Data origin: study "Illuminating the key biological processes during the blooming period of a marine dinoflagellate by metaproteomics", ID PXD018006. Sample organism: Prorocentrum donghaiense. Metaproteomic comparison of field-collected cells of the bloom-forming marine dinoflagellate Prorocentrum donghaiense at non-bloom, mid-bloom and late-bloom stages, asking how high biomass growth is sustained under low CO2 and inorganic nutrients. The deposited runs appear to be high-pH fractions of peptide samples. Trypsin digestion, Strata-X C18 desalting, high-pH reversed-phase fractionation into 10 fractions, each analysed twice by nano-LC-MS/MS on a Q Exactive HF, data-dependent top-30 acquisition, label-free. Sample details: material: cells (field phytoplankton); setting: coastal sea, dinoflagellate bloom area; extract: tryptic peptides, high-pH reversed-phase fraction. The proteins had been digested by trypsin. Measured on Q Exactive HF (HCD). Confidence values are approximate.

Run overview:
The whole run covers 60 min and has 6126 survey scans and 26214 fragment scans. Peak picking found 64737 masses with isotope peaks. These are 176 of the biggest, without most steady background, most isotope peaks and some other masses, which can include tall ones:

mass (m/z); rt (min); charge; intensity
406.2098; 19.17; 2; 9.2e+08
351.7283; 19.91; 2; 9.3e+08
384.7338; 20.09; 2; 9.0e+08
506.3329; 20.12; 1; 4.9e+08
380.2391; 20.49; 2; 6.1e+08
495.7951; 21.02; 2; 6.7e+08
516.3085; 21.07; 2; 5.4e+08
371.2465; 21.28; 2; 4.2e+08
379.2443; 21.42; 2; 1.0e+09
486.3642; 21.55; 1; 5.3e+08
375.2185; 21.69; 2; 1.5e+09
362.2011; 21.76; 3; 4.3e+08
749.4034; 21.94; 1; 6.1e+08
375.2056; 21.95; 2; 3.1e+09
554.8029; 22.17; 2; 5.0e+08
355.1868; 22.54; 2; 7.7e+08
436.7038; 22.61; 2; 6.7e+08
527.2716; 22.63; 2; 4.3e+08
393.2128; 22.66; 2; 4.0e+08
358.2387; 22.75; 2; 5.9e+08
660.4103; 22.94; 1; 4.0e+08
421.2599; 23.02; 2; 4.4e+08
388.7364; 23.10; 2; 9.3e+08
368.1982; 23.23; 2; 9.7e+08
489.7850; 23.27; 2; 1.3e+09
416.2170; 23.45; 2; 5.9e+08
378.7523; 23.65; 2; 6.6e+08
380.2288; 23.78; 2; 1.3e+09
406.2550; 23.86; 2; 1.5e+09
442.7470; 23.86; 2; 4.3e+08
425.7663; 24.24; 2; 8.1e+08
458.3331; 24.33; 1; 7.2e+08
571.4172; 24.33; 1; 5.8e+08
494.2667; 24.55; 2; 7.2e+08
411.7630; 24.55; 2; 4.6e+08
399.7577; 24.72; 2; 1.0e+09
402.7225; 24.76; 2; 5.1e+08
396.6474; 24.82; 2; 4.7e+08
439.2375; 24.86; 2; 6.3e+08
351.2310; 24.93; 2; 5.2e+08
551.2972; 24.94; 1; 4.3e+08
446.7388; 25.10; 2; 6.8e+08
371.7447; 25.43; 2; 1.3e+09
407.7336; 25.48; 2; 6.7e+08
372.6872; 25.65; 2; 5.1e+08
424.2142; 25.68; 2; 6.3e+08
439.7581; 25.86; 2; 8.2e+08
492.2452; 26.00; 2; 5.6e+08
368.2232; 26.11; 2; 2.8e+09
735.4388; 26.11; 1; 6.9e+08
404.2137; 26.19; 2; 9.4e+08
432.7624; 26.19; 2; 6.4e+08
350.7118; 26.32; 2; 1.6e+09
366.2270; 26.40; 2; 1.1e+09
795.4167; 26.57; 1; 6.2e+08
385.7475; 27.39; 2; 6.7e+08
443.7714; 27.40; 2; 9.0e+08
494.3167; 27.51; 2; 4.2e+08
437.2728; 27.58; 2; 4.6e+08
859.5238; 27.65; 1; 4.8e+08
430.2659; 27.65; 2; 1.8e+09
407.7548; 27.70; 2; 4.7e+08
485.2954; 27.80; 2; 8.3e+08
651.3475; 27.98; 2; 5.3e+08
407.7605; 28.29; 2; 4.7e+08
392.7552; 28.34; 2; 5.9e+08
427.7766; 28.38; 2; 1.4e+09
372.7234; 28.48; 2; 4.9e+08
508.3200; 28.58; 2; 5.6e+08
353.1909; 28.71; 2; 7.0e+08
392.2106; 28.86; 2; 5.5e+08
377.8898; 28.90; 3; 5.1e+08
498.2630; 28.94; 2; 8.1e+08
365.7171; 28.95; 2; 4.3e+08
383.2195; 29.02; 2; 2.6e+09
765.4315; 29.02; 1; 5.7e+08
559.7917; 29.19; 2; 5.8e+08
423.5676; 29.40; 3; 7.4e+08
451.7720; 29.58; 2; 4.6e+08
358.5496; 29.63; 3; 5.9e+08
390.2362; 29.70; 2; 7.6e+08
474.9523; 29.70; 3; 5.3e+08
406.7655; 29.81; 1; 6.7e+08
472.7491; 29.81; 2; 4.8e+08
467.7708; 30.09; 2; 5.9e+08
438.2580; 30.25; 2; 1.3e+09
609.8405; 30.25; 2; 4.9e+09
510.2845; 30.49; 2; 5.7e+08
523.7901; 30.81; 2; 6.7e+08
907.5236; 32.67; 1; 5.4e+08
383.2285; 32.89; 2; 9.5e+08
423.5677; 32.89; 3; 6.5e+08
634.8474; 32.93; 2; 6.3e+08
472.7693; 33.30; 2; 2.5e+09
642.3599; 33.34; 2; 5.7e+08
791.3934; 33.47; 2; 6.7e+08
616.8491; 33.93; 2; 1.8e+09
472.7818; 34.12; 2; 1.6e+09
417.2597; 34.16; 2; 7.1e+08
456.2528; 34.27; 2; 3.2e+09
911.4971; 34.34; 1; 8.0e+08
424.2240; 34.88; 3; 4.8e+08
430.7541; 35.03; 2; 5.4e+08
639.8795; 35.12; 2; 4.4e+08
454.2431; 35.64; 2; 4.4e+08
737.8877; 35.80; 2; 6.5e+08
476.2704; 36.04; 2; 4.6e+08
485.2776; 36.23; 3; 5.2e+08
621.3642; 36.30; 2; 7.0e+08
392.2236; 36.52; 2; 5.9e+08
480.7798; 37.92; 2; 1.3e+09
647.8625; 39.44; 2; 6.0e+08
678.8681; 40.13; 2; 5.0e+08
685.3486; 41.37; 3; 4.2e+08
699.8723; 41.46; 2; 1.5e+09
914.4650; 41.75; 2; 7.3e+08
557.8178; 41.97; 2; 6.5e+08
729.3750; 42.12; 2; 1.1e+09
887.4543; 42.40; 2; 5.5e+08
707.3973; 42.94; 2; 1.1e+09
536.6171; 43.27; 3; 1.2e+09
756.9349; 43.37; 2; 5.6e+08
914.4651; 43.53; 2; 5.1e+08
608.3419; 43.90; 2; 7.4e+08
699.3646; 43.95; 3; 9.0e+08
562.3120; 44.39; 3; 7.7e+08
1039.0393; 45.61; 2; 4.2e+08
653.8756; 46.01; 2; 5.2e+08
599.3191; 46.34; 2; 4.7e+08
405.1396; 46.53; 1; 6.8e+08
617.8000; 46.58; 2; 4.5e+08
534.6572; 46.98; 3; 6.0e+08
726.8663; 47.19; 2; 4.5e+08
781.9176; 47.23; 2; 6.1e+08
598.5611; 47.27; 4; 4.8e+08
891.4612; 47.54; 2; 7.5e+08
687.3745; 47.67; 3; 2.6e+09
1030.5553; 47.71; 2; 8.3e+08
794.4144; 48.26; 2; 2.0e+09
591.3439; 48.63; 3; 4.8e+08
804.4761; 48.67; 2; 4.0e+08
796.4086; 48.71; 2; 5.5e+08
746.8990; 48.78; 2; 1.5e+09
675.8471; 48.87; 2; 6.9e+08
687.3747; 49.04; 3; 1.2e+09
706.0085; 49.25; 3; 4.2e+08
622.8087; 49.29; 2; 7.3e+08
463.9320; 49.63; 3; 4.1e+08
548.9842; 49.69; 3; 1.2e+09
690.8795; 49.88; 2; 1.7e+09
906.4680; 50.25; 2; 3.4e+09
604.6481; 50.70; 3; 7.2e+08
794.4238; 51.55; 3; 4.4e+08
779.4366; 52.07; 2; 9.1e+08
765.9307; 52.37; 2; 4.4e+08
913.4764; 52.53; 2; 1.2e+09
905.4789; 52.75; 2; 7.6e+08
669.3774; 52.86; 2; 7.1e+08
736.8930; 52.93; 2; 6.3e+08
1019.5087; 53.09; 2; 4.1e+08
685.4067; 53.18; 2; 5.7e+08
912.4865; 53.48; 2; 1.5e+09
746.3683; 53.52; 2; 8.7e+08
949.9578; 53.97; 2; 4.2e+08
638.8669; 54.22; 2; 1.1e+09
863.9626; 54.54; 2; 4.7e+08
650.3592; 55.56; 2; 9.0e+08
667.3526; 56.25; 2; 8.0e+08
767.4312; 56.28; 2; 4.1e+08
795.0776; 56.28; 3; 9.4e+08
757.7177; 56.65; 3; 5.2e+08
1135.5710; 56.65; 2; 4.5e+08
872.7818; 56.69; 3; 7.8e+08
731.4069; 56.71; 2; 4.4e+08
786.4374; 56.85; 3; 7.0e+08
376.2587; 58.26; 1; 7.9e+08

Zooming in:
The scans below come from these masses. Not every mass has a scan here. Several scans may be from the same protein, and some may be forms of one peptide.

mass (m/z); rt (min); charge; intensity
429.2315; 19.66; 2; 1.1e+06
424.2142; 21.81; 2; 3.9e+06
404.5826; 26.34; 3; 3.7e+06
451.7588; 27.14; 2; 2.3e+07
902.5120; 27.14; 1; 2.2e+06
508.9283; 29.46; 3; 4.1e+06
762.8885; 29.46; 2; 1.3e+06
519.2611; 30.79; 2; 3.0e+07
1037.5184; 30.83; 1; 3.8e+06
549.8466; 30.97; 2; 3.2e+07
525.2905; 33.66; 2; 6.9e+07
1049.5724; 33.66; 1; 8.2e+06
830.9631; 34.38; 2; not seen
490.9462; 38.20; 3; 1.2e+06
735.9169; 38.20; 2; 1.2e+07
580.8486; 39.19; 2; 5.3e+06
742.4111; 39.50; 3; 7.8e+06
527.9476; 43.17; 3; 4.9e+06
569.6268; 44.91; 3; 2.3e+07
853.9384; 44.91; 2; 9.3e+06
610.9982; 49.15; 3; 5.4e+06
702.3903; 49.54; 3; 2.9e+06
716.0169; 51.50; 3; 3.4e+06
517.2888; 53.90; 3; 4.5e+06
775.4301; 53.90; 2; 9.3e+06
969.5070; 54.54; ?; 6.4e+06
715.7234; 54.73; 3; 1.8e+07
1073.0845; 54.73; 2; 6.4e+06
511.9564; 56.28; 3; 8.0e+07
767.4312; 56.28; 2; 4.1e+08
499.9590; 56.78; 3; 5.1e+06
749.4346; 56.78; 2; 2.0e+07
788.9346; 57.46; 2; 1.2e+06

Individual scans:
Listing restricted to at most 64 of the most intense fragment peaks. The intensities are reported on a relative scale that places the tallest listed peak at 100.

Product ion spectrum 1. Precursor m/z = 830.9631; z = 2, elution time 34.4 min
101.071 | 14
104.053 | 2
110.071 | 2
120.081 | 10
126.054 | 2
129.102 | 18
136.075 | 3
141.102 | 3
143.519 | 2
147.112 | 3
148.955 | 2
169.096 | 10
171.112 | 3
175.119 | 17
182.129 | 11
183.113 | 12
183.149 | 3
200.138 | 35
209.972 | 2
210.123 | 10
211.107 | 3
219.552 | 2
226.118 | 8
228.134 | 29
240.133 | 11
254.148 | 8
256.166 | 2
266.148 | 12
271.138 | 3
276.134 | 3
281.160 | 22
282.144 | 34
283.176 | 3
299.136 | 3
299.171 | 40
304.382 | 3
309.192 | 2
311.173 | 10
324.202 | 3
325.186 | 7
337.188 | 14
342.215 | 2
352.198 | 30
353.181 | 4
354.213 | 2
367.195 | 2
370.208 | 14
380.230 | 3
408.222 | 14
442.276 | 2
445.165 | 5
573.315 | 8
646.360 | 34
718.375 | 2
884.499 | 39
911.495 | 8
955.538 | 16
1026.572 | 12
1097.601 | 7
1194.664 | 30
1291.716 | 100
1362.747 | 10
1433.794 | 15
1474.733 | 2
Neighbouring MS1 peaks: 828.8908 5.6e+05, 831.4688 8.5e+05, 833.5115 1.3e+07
Best match: QVAAPPAAAPTIMAPVR
Est. probability: 99%
Matched peaks:
ion	m/z
y1	175.119
y4	442.276
y5	573.315
y8	884.499
y9	955.538
y10	1026.572
y11	1097.601
y12	1194.664
y13	1291.716
y13^2	646.360
y14	1362.747
y15	1433.794
b2	228.134
b3	299.171
b4	370.208
y3-NH3	354.213
b2-H2O	210.123
b2-NH3	211.107
b3-H2O	281.160
b3-NH3	282.144
b4-H2O	352.198
b4-NH3	353.181
a1	101.071
a2	200.138
a4	342.215
AP-CO internal	141.102
AP internal	169.096
VA internal	171.112
AAP internal	240.133
APP internal	266.148
PAAA internal	311.173
AAPP internal	337.188
PPAAA internal	408.222
immonium M	104.053

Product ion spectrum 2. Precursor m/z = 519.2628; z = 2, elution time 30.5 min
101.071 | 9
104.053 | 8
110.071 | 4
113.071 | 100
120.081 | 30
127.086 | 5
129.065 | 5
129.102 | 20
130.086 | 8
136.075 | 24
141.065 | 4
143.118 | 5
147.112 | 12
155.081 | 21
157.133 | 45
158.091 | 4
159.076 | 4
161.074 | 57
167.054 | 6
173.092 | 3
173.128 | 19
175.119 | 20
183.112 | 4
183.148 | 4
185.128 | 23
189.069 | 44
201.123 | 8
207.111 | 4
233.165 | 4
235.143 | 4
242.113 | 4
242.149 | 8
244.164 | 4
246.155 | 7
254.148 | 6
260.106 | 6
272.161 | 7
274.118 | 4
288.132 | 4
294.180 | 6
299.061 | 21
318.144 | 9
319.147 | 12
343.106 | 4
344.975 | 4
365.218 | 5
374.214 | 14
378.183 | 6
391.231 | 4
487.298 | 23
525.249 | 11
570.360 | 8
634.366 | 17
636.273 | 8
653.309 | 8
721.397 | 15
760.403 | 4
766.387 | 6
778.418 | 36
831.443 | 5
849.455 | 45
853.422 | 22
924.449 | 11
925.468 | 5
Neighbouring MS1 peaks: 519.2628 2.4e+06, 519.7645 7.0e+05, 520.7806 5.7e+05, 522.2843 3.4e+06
Best match: GMAGSFLQAR
Est. probability: 99%
Matched peaks:
ion	m/z
y1	175.119
y2	246.155
y3	374.214
y4	487.298
y5	634.366
y6	721.397
y7	778.418
y8	849.455
b2	189.069
b3	260.106
y1-NH3	158.091
y7-H2O	760.403
y8-H2O	831.443
a2	161.074
immonium Q	101.071
immonium M	104.053
immonium F	120.081

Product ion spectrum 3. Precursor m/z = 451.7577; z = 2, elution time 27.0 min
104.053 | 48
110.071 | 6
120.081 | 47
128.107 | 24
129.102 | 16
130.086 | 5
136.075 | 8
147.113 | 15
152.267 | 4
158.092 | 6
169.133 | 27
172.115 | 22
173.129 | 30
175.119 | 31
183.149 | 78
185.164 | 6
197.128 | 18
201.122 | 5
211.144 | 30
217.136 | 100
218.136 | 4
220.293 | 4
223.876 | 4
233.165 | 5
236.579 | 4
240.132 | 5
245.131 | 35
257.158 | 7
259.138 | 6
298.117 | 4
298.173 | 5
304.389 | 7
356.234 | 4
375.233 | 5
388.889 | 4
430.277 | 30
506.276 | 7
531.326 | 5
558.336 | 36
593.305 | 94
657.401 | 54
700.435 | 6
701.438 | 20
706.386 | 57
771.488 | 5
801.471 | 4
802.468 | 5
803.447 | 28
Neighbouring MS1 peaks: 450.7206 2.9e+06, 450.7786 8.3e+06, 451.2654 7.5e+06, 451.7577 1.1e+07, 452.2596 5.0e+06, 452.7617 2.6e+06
Best match: VPLSMVTR
Est. probability: 95%
Matched peaks:
ion	m/z
y1	175.119
y3	375.233
y4	506.276
y5	593.305
y6	706.386
y7	803.447
b2	197.128
y1-NH3	158.092
y2-NH3	259.138
y4-NH3^2	245.131
a2	169.133
PLS internal	298.173
immonium M	104.053

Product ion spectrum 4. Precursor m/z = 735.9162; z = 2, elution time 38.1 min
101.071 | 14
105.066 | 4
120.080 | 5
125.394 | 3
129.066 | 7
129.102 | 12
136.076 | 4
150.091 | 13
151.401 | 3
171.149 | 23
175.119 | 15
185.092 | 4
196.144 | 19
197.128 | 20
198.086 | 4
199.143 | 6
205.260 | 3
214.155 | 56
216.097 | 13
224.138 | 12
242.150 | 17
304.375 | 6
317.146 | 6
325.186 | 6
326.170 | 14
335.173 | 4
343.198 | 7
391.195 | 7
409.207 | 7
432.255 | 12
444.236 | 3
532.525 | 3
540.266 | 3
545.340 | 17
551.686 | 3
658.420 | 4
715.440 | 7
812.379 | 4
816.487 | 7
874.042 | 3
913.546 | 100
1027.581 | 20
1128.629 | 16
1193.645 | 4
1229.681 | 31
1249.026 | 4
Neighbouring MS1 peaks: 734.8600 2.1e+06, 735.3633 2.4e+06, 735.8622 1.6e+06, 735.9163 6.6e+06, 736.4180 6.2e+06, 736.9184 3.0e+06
Best match: QITTNPTGILGTVR
Est. probability: 99%
Matched peaks:
ion	m/z
y1	175.119
y4	432.255
y5	545.340
y6	658.420
y7	715.440
y8	816.487
y9	913.546
y10	1027.581
y11	1128.629
y12	1229.681
b2	242.150
b3	343.198
b2-H2O	224.138
b3-H2O	325.186
b3-NH3	326.170
a1	101.071
a2	214.155
TN-H2O internal	198.086
TN internal	216.097
TTN internal	317.146

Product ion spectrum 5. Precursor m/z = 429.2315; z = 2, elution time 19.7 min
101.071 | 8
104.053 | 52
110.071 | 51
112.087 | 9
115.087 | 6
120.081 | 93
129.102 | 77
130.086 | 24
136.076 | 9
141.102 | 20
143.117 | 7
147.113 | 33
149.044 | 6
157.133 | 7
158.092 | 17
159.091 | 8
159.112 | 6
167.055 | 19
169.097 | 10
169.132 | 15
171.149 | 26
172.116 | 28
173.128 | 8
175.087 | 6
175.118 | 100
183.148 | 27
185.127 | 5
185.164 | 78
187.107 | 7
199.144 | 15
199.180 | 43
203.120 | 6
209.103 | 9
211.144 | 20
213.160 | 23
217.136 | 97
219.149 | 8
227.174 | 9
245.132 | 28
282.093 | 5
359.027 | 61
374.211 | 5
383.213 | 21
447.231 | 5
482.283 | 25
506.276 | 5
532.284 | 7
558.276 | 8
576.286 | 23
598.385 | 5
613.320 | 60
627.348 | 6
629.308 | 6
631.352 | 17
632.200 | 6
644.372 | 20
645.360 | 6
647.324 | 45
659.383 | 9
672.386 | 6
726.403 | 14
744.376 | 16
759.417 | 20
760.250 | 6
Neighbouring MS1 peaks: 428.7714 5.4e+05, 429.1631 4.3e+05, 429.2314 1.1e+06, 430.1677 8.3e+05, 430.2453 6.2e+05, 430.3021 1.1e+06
Best match: MLMVHAR
Est. probability: 75%
Matched peaks:
ion	m/z
y1	175.118
y3	383.213
y4	482.283
y5	613.320
y6	726.403
b2	245.132
y1-NH3	158.092
a2	217.136
immonium M	104.053
immonium H	110.071
immonium R-NH3	112.087

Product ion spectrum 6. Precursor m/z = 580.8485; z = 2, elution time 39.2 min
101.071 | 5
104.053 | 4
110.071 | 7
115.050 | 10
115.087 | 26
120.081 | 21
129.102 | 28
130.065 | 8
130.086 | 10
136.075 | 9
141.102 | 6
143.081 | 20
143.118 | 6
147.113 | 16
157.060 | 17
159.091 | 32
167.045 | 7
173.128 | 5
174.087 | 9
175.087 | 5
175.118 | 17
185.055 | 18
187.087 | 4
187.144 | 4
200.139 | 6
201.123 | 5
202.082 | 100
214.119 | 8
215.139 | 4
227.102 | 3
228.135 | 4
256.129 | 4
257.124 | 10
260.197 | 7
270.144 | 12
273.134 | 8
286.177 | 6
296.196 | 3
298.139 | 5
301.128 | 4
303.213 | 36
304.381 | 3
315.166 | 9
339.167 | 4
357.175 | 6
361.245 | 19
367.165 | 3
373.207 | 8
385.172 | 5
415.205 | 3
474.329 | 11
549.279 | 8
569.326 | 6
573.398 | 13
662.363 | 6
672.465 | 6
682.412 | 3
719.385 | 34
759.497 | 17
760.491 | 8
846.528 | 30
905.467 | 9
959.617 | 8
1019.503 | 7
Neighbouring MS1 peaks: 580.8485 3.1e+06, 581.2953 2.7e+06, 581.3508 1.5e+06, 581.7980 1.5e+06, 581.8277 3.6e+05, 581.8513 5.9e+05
Best match: SNLSSVVITLK
Est. probability: 99%
Matched peaks:
ion	m/z
y1	147.113
y2	260.197
y3	361.245
y4	474.329
y5	573.398
y6	672.465
y7	759.497
y8	846.528
y9	959.617
b2	202.082
b3	315.166
y1-H2O	129.102
y1-NH3	130.086
b2-NH3	185.055
b3-NH3	298.139
b4-NH3	385.172
a2	174.087
SVV internal	286.177
SSVV internal	373.207

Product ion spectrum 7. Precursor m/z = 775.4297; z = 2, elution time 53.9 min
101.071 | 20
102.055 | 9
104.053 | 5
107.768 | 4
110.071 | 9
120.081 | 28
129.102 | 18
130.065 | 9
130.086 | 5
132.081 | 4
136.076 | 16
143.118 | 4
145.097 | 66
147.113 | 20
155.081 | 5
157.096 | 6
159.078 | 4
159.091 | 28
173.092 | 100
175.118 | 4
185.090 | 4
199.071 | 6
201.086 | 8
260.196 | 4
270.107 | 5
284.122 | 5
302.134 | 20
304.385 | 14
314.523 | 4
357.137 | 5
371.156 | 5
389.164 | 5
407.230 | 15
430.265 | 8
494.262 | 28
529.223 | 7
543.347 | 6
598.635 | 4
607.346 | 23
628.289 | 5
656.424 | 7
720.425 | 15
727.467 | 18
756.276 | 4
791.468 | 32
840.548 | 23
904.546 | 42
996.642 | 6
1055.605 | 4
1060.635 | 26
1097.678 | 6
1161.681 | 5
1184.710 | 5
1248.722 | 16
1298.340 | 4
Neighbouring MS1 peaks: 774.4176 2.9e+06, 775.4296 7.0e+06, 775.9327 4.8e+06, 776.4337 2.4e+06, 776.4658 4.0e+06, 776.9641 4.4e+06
Best match: TAESTGVLAILSM[Oxidation]IK
Est. probability: 99%
Matched peaks:
ion	m/z
y1	147.113
y2	260.196
y3	407.230
y4	494.262
y5	607.346
y6	720.425
y7	791.468
y8	904.546
y10	1060.635
y11	1161.681
y12	1248.722
b2	173.092
b3	302.134
b4	389.164
y1-H2O	129.102
y1-NH3	130.086
y4-CH4SO	430.265
y5-CH4SO	543.347
y7-CH4SO	727.467
y8-CH4SO	840.548
y10-CH4SO	996.642
b2-H2O	155.081
b3-H2O	284.122
b4-H2O	371.156
b6-H2O	529.223
b7-H2O	628.289
a2	145.097
GV internal	157.096
AE internal	201.086
immonium E	102.055
immonium M	104.053

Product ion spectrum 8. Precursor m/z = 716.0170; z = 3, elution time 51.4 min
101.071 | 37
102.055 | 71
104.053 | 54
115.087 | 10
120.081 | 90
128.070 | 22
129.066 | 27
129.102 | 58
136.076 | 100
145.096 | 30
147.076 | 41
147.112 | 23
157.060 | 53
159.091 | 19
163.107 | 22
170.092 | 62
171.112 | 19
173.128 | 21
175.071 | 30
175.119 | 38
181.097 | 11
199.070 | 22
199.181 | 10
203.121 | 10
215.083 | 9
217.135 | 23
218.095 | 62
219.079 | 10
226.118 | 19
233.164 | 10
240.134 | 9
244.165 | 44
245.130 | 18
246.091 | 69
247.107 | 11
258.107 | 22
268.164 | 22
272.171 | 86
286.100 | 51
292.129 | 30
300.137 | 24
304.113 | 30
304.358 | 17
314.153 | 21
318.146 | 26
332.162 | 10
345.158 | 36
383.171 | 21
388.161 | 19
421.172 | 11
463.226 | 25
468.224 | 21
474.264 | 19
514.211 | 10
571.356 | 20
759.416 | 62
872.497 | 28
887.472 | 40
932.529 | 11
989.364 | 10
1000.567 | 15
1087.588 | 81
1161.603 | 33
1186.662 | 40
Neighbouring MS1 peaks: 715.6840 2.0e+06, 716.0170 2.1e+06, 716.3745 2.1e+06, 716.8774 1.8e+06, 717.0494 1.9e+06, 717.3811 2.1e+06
Best match: no peptide assigned

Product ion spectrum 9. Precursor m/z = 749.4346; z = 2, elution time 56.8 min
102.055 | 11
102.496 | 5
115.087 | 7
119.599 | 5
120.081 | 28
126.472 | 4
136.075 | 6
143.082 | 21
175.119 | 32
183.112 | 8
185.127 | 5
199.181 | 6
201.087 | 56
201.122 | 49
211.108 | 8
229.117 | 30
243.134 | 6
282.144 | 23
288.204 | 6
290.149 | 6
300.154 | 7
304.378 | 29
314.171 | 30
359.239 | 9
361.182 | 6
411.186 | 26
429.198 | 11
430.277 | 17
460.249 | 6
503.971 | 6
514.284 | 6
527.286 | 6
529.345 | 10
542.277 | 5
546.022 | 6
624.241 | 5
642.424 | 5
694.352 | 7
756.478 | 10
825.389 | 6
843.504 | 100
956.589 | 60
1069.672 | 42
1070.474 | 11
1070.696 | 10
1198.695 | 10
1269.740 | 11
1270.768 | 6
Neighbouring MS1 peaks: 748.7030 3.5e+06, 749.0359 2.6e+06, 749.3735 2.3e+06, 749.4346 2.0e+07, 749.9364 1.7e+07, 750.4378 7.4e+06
Best match: EVAELISNLVAALR
Est. probability: 99%
Matched peaks:
ion	m/z
y1	175.119
y2	288.204
y3	359.239
y4	430.277
y5	529.345
y6	642.424
y7	756.478
y8	843.504
y9	956.589
y10	1069.672
y12	1269.740
b2	229.117
b3	300.154
b4	429.198
b5	542.277
b2-H2O	211.108
b3-H2O	282.144
b4-H2O	411.186
a1	102.055
a2	201.122
a5	514.284
AA-CO internal	115.087
AA internal	143.082
AL internal	185.127
AE internal	201.087
EL internal	243.134
AEL internal	314.171

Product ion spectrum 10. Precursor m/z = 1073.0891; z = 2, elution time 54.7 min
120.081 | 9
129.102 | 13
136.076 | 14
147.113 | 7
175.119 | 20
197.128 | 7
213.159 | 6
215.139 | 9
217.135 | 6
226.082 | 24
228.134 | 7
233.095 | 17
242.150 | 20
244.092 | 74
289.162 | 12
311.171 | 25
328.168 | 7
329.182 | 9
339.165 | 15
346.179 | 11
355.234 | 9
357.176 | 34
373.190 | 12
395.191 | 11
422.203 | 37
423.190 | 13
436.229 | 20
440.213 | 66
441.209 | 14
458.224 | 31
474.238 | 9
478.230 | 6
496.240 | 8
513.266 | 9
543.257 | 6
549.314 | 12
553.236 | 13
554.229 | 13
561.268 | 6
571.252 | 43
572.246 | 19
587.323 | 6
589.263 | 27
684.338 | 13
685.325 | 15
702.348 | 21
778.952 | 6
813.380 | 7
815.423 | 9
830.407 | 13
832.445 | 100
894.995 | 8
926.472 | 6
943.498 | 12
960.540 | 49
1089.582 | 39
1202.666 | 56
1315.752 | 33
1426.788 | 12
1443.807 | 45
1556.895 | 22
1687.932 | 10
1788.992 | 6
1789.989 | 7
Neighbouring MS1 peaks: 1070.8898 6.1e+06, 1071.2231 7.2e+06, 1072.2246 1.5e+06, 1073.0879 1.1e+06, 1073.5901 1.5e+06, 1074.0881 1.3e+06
Best match: ENITMIQILEKPWLFNR
Est. probability: 90%
Matched peaks:
ion	m/z
y1	175.119
y2	289.162
y3	436.229
y4	549.314
y6	832.445
y7	960.540
y8	1089.582
y9	1202.666
y10	1315.752
y11	1443.807
y12	1556.895
y12^2	778.952
y13	1687.932
y14	1788.992
y14^2	894.995
b2	244.092
b3	357.176
b4	458.224
b5	589.263
b6	702.348
b7	830.407
b8	943.498
y6-NH3	815.423
y11-NH3	1426.788
b2-H2O	226.082
b3-H2O	339.165
b4-H2O	440.213
b5-H2O	571.252
b6-H2O	684.338
b6-NH3	685.325
b7-NH3	813.380
b8-NH3	926.472
a3	329.182
a5	561.268
IT-H2O internal	197.128
IT internal	215.139
NI internal	228.134
TM internal	233.095
IQ internal	242.150
ITM-H2O internal	328.168
ITM internal	346.179
IQI internal	355.234
MIQ internal	373.190
TMIQ internal	474.238
immonium F	120.081
y14 iso1	1789.989

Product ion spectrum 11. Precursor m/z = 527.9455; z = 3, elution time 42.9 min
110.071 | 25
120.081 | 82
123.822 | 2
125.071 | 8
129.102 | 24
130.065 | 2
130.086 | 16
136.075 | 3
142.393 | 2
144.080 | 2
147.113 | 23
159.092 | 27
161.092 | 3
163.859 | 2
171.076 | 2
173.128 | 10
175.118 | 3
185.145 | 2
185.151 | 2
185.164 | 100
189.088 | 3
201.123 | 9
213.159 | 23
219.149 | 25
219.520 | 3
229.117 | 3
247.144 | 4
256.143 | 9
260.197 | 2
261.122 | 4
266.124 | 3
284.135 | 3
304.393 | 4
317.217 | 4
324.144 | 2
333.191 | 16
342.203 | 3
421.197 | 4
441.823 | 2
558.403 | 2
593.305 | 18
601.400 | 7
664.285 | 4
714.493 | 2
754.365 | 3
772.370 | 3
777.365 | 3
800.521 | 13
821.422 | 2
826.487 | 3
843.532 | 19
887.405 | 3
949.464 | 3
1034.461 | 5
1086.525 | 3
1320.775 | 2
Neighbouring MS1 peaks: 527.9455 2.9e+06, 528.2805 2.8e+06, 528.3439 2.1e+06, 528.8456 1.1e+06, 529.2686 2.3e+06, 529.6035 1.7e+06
Best match: VIPWHQDLPYWK
Est. probability: 90%
Matched peaks:
ion	m/z
y1	147.113
y2	333.191
y4	593.305
y6	821.422
y7	949.464
y8	1086.525
b2	213.159
y1-H2O	129.102
y1-NH3	130.086
a2	185.164
DL-CO internal	201.123
DL internal	229.117
PY internal	261.122
HQ internal	266.124
WH internal	324.144
PWH internal	421.197
PWHQD internal	664.285
PWHQDL internal	777.365
immonium H	110.071
immonium Y	136.075
immonium W	159.092

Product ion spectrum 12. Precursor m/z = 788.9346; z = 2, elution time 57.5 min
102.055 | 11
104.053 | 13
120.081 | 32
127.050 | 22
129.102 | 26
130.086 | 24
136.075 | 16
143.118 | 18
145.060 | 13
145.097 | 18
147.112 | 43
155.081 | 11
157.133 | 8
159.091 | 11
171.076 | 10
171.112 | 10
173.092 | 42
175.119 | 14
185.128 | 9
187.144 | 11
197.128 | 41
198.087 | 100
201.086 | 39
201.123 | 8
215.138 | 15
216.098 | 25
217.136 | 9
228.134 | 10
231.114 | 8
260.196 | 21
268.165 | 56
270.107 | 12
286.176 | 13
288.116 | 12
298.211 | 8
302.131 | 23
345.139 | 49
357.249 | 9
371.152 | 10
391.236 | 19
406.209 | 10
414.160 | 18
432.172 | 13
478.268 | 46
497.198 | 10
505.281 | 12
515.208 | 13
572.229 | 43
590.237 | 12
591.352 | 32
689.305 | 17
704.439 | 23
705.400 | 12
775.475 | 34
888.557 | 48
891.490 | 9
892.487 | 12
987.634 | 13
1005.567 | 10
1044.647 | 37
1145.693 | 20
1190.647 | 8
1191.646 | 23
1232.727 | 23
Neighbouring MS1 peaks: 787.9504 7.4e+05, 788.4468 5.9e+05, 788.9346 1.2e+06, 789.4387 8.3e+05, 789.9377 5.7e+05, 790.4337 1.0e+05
Best match: [Carbamyl]-TAESTGVLAILSMIK
Est. probability: 90%
Matched peaks:
ion	m/z
y1	147.112
y2	260.196
y3	391.236
y4	478.268
y5	591.352
y6	704.439
y7	775.475
y8	888.557
y9	987.634
y10	1044.647
y11	1145.693
y12	1232.727
b1	145.060
b2	216.098
b3	345.139
b4	432.172
b6	590.237
b7	689.305
y1-H2O	129.102
y1-NH3	130.086
b2-H2O	198.087
b4-H2O	414.160
b5-H2O	515.208
b6-H2O	572.229
LA-CO internal	157.133
AE-CO internal	173.092
LA internal	185.128
AE internal	201.086
LS internal	201.123
AES-H2O internal	270.107
AES internal	288.116
LAI internal	298.211
immonium E	102.055
immonium M	104.053

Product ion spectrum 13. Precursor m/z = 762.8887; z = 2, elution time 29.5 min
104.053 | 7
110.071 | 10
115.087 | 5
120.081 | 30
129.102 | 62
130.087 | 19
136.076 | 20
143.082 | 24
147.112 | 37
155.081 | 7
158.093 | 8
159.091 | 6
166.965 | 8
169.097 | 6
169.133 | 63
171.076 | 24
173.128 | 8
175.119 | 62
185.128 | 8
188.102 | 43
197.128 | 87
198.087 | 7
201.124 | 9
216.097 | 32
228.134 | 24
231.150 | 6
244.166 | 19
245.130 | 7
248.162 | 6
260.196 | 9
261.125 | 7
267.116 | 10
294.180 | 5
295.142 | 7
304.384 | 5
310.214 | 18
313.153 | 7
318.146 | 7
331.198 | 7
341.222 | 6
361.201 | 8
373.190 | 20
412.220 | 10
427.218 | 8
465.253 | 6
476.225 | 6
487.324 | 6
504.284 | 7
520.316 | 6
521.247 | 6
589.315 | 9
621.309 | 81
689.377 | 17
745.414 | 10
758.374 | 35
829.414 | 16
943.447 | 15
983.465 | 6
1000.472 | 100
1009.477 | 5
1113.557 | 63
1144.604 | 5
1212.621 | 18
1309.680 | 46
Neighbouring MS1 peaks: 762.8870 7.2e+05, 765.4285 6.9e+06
Best match: NTPVIGNAHPYWR
Est. probability: 99%
Matched peaks:
ion	m/z
y1	175.119
y2	361.201
y4	621.309
y5	758.374
y6	829.414
y7	943.447
y8	1000.472
y9	1113.557
y10	1212.621
y11	1309.680
b2	216.097
b3	313.153
b4	412.220
y1-NH3	158.093
y8-NH3	983.465
b2-H2O	198.087
b3-H2O	295.142
a2	188.102
PV-CO internal	169.133
PV internal	197.128
PVI internal	310.214
immonium H	110.071
immonium Y	136.076
immonium W	159.091

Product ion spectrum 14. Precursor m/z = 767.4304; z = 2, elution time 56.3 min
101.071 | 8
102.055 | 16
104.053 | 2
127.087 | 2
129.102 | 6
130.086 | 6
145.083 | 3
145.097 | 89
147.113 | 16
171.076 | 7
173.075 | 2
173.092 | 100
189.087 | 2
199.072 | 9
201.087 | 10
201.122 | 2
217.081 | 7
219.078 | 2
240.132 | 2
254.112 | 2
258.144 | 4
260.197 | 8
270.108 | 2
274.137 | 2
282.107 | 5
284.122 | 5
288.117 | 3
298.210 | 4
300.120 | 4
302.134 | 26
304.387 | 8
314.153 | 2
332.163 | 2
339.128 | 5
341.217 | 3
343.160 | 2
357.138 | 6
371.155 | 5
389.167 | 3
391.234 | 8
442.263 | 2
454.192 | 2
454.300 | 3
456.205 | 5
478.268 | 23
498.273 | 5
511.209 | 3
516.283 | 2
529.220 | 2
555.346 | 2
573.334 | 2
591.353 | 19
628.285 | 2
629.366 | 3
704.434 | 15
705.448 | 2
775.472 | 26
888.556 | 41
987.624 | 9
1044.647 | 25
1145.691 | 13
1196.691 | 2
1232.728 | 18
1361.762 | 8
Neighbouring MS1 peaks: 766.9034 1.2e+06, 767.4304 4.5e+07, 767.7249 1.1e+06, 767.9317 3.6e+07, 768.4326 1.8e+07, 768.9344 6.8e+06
Compared with scan 7, this peptide measures about 16.00 Da lighter. Shared peaks include that scan's b2, b3, b4, y1 and y2. Shifted by that mass: scan 7's y3 to 391.234, y4 to 478.268, y5 to 591.353, y6 to 704.434, y7 to 775.472.
Best match: TAESTGVLAILSMIK
Est. probability: 99%
Matched peaks:
ion	m/z
y1	147.113
y2	260.197
y3	391.234
y4	478.268
y5	591.353
y6	704.434
y7	775.472
y8	888.556
y9	987.624
y10	1044.647
y11	1145.691
y12	1232.728
y13	1361.762
b2	173.092
b3	302.134
b4	389.167
y1-H2O	129.102
y1-NH3	130.086
y5-H2O	573.334
b3-H2O	284.122
b4-H2O	371.155
b6-H2O	529.220
b7-H2O	628.285
a2	145.097
a3	274.137
ST-H2O internal	171.076
ST internal	189.087
ES-H2O internal	199.072
AE internal	201.087
LS internal	201.122
ES internal	217.081
SM internal	219.078
TGV-H2O internal	240.132
TGV internal	258.144
AES-H2O internal	270.108
AES internal	288.117
LAI internal	298.210
LSM-H2O internal	314.153
LSM internal	332.163
GVLA internal	341.217
immonium E	102.055
immonium M	104.053

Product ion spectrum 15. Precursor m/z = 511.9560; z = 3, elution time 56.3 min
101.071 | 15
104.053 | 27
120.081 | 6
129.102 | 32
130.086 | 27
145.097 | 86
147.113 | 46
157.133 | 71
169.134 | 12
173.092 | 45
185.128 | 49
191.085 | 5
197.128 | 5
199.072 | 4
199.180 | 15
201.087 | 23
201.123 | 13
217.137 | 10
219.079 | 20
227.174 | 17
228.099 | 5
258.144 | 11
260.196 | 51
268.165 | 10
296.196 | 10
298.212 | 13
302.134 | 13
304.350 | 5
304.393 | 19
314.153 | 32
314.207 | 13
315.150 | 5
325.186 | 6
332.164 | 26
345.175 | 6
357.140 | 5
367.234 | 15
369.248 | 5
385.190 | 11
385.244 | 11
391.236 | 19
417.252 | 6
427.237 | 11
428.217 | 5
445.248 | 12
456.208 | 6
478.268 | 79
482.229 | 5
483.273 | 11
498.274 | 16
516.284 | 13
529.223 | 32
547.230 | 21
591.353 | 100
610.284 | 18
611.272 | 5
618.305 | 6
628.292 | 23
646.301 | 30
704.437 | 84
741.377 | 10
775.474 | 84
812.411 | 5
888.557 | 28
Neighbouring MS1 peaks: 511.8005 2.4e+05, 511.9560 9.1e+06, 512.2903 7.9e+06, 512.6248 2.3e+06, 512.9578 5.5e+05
The same neutral mass as scan 14, at another charge and at about the same time. Recurring here: scan 14's y1, y2, y3, y4, y5, y6, y7 and y8.
Best match: TAESTGVLAILSMIK
Est. probability: 99%
Matched peaks:
ion	m/z
y1	147.113
y2	260.196
y3	391.236
y4	478.268
y5	591.353
y6	704.437
y7	775.474
y8	888.557
b2	173.092
b3	302.134
b6	547.230
b7	646.301
y1-H2O	129.102
y1-NH3	130.086
b6-H2O	529.223
b7-H2O	628.292
b8-H2O	741.377
b9-H2O	812.411
a2	145.097
a7	618.305
LA-CO internal	157.133
LA internal	185.128
SM-CO internal	191.085
IL-CO internal	199.180
AE internal	201.087
LS internal	201.123
SM internal	219.079
IL internal	227.174
TGV internal	258.144
ILS-H2O internal	296.196
LAI internal	298.212
LSM-H2O internal	314.153
ILS internal	314.207
LSM internal	332.164
STGV internal	345.175
AILS internal	385.244
ILSM internal	445.248
immonium M	104.053

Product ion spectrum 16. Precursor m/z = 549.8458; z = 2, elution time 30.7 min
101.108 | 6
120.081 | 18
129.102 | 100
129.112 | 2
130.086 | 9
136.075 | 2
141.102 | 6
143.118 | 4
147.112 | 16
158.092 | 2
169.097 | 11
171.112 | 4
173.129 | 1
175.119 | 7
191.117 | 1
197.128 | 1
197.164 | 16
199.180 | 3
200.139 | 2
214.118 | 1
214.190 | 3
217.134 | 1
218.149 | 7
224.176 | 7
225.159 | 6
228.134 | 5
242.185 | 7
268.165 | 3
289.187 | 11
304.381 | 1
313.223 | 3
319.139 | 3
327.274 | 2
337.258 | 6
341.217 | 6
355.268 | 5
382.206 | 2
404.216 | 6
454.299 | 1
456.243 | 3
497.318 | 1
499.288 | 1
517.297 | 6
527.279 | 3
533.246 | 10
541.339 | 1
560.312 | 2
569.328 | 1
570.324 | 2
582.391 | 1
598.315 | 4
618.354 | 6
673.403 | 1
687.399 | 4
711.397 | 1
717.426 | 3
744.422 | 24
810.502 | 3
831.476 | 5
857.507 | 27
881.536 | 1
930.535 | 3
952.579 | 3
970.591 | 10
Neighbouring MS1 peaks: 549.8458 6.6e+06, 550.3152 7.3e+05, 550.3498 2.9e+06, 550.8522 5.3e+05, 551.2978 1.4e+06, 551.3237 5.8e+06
Best match: no confident match

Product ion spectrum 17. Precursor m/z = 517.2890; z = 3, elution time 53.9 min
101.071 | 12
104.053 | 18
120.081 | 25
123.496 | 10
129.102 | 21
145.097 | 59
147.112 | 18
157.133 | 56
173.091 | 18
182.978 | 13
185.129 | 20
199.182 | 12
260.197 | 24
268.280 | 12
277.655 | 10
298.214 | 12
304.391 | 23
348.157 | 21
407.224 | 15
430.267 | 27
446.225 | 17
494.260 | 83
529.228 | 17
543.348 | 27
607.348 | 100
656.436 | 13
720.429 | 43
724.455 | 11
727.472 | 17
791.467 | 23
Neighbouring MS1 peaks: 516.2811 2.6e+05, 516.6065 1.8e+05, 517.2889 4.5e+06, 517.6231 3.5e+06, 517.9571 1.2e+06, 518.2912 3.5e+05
The same neutral mass as scan 7, at another charge and at about the same time. Shared peaks include that scan's b2, y1, y2, y3, y4, y5, y6 and y7.
Best match: TAESTGVLAILSM[Oxidation]IK
Est. probability: 99%
Matched peaks:
ion	m/z
y1	147.112
y2	260.197
y3	407.224
y4	494.260
y5	607.348
y6	720.429
y7	791.467
b2	173.091
y1-H2O	129.102
y4-CH4SO	430.267
y5-CH4SO	543.348
y6-CH4SO	656.436
y7-CH4SO	727.472
b6-H2O	529.228
a2	145.097
LA-CO internal	157.133
LA internal	185.129
LSM[Oxidation] internal	348.157
immonium M	104.053

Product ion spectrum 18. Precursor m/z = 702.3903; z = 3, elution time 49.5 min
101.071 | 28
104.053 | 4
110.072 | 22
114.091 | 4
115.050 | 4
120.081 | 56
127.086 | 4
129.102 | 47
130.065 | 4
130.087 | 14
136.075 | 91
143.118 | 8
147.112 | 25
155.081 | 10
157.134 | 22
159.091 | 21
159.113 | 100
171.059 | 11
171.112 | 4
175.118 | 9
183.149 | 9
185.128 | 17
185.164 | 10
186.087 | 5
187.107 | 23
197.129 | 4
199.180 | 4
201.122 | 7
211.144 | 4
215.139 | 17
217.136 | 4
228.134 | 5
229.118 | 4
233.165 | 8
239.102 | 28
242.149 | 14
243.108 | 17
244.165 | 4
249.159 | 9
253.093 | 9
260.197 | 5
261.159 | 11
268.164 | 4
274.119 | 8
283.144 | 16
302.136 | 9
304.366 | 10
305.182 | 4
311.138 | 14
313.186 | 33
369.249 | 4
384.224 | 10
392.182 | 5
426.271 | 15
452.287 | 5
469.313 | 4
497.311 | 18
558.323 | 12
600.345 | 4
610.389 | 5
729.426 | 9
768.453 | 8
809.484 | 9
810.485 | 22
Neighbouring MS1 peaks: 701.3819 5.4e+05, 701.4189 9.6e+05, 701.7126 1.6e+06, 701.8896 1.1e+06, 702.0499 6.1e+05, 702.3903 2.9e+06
Best match: unassigned

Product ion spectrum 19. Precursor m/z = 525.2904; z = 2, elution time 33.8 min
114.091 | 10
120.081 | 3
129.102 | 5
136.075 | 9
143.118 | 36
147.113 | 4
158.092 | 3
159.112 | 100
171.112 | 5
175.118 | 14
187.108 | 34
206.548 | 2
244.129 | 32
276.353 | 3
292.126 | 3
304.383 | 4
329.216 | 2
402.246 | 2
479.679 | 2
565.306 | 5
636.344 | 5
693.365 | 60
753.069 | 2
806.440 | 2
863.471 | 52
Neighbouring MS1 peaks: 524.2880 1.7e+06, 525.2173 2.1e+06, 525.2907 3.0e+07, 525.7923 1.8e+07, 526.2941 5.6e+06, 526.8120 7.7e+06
Best match: SVGIGAYLNR
Est. probability: 99%
Matched peaks:
ion	m/z
y1	175.118
y3	402.246
y4	565.306
y5	636.344
y6	693.365
y7	806.440
y8	863.471
b2	187.108
b3	244.129
y1-NH3	158.092
a2	159.112
GI-CO internal	143.118
GI internal	171.112
GAY internal	292.126
immonium Y	136.075

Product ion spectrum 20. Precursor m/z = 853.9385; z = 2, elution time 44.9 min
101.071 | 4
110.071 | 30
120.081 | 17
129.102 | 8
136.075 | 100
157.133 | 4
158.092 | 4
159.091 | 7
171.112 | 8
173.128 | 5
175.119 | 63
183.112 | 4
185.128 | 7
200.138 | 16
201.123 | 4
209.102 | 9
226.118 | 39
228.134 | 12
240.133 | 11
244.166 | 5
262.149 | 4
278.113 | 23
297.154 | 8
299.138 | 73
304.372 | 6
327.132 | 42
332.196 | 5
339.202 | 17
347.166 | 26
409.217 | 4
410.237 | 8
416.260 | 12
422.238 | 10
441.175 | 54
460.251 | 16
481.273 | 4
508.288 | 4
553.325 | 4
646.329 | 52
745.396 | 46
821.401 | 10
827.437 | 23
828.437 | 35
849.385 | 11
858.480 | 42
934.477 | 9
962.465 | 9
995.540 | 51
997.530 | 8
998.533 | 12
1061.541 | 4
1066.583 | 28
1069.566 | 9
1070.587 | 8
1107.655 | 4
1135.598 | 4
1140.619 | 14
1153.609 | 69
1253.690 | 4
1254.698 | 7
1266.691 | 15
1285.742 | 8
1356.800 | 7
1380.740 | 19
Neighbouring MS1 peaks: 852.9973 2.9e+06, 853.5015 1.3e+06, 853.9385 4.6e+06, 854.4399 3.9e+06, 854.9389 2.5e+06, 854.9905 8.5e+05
Best match: YYNLSAHLVWIGDR
Est. probability: 99%
Matched peaks:
ion	m/z
y1	175.119
y3	347.166
y4	460.251
y5	646.329
y6	745.396
y7	858.480
y8	995.540
y9	1066.583
y10	1153.609
y11	1266.691
y12	1380.740
b2	327.132
b3	441.175
b7	849.385
b8	962.465
b9	1061.541
y1-NH3	158.092
y10-H2O	1135.598
a2	299.138
a8	934.477
IG internal	171.112
LS-CO internal	173.128
LS-H2O internal	183.112
NL-CO internal	200.138
LS internal	201.123
AH internal	209.102
NL internal	228.134
YN internal	278.113
LSAH internal	409.217
immonium H	110.071
immonium Y	136.075
immonium W	159.091

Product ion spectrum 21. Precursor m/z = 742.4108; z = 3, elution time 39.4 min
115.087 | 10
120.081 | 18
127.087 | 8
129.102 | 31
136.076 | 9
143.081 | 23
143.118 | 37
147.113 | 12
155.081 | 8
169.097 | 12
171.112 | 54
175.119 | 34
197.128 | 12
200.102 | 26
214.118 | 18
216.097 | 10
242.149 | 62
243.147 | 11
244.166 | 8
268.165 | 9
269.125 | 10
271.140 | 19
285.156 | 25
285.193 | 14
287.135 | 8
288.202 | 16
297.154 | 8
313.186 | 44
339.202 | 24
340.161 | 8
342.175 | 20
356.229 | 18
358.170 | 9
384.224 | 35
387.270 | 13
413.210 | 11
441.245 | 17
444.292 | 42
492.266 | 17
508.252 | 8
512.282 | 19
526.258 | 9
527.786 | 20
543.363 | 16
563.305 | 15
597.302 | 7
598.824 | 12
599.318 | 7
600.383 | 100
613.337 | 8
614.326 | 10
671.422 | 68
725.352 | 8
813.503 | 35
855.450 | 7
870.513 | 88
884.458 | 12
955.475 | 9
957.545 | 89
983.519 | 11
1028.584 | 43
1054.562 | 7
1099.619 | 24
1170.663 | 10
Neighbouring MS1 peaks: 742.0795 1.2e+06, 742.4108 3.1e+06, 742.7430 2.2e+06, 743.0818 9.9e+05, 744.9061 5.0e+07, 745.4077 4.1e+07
Best match: AAVAGAAEGGGGRHHLAAAAAAVLR
Est. probability: 90%
Matched peaks:
ion	m/z
y1	175.119
y2	288.202
y3	387.270
y6	600.383
y7	671.422
b2	143.081
b3	242.149
b4	313.186
b6	441.245
b7	512.282
b21^2	884.458
y22-H2O^2	983.519
a2	115.087
a4	285.193
AGA internal	200.102
AAA internal	214.118
AGAA internal	271.140
AAAA internal	285.156

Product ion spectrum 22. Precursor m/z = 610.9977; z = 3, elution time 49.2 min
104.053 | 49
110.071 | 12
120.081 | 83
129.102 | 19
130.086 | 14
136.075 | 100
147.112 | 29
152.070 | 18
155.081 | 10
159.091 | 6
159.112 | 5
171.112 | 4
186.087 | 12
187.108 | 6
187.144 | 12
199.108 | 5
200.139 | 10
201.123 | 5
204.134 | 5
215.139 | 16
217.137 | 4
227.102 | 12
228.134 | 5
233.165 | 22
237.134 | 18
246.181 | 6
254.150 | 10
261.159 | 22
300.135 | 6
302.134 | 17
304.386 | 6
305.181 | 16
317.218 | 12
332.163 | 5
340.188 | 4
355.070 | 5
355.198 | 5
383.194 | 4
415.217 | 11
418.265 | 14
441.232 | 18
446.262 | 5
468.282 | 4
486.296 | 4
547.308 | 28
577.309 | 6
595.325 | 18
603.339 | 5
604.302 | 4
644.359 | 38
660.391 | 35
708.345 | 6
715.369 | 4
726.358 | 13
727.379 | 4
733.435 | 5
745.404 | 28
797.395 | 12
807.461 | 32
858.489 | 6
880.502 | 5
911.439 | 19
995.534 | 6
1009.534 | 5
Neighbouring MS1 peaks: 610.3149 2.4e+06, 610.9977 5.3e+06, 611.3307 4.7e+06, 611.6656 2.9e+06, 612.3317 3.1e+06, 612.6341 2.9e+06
Best match: KAAELTM[Oxidation]FPKDYTLGK picked at isotope +2
Est. probability: 40%
Matched peaks:
ion	m/z
y1	147.112
y2	204.134
y3	317.218
y3^2	159.112
y4	418.265
y12^2	715.369
b2	200.139
y1-H2O	129.102
y1-NH3	130.086
y2-NH3	187.108
y4-NH3^2	201.123
b3-NH3	254.150
b4-NH3	383.194
AELT internal	415.217
immonium M	104.053
immonium F	120.081
immonium Y	136.075

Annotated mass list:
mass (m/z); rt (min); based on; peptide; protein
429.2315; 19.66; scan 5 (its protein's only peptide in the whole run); MLMVHAR (uncertain); DNA-(apurinic or apyrimidinic site) endonuclease (A0ABN9SN70), if the peptide is right (rests on one peptide)
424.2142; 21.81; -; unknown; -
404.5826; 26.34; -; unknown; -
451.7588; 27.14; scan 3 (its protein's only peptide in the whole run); VPLSMVTR; Uncharacterized protein (A0ABN9PBK0) (rests on one peptide)
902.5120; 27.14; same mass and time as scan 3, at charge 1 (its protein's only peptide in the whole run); VPLSMVTR; Uncharacterized protein (A0ABN9PBK0) (rests on one peptide)
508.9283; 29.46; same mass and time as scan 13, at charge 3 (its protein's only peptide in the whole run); NTPVIGNAHPYWR; Uncharacterized protein (A0ABN9UM25) (rests on one peptide)
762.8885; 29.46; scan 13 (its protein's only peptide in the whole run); NTPVIGNAHPYWR; Uncharacterized protein (A0ABN9UM25) (rests on one peptide)
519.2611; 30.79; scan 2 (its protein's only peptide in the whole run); GMAGSFLQAR; Uncharacterized protein (A0ABN9TSR4) (rests on one peptide)
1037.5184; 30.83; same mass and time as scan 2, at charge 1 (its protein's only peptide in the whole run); GMAGSFLQAR; Uncharacterized protein (A0ABN9TSR4) (rests on one peptide)
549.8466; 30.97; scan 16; unknown; -
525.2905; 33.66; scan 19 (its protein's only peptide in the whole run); SVGIGAYLNR; CoA carboxyltransferase N-terminal domain-containing protein (A0ABN9X9L9) (rests on one peptide)
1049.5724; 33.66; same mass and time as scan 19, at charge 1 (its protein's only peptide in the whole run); SVGIGAYLNR; CoA carboxyltransferase N-terminal domain-containing protein (A0ABN9X9L9) (rests on one peptide)
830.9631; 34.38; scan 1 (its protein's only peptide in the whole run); QVAAPPAAAPTIMAPVR; Condensin complex subunit 2 (A0ABN9USN0) (rests on one peptide)
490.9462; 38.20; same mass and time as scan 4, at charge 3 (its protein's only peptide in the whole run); QITTNPTGILGTVR; Uncharacterized protein (A0ABN9S9G2) (rests on one peptide)
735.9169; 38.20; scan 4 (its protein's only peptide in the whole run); QITTNPTGILGTVR; Uncharacterized protein (A0ABN9S9G2) (rests on one peptide)
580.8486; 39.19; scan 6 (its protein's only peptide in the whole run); SNLSSVVITLK; RNA helicase (A0ABN9VR77) (rests on one peptide)
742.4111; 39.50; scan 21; AAVAGAAEGGGGRHHLAAAAAAVLR; -
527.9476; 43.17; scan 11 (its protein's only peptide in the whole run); VIPWHQDLPYWK; Phytanoyl-CoA dioxygenase family protein (A0ABN9TG17) (rests on one peptide)
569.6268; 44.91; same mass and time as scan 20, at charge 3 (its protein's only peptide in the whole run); YYNLSAHLVWIGDR; Phospho-2-dehydro-3-deoxyheptonate aldolase (A0ABN9WLM6) (rests on one peptide)
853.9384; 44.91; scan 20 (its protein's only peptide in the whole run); YYNLSAHLVWIGDR; Phospho-2-dehydro-3-deoxyheptonate aldolase (A0ABN9WLM6) (rests on one peptide)
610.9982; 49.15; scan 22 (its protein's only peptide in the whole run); KAAELTM[Oxidation]FPKDYTLGK picked at isotope +2 (only a guess); histidine kinase (A0ABN9XRG6), if the peptide is right (rests on one peptide)
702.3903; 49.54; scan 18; unknown; -
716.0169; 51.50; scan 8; unknown; -
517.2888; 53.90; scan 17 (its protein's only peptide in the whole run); TAESTGVLAILSM[Oxidation]IK; Uncharacterized protein (A0ABN9UB51) (rests on one peptide)
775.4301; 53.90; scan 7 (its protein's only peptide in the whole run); TAESTGVLAILSM[Oxidation]IK; Uncharacterized protein (A0ABN9UB51) (rests on one peptide)
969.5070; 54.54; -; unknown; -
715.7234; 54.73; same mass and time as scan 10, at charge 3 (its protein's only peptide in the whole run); ENITMIQILEKPWLFNR; Uncharacterized protein (A0ABN9T3N4) (rests on one peptide)
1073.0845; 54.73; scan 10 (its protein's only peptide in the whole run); ENITMIQILEKPWLFNR; Uncharacterized protein (A0ABN9T3N4) (rests on one peptide)
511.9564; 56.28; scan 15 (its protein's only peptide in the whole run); TAESTGVLAILSMIK; Uncharacterized protein (A0ABN9UB51) (rests on one peptide)
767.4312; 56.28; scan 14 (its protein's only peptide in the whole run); TAESTGVLAILSMIK; Uncharacterized protein (A0ABN9UB51) (rests on one peptide)
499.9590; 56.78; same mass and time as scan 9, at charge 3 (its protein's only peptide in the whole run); EVAELISNLVAALR; Cilia- and flagella-associated protein 157 (A0ABN9PEF8) (rests on one peptide)
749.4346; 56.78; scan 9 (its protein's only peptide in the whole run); EVAELISNLVAALR; Cilia- and flagella-associated protein 157 (A0ABN9PEF8) (rests on one peptide)
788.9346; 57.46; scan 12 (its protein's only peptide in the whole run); [Carbamyl]-TAESTGVLAILSMIK; Uncharacterized protein (A0ABN9UB51) (rests on one peptide)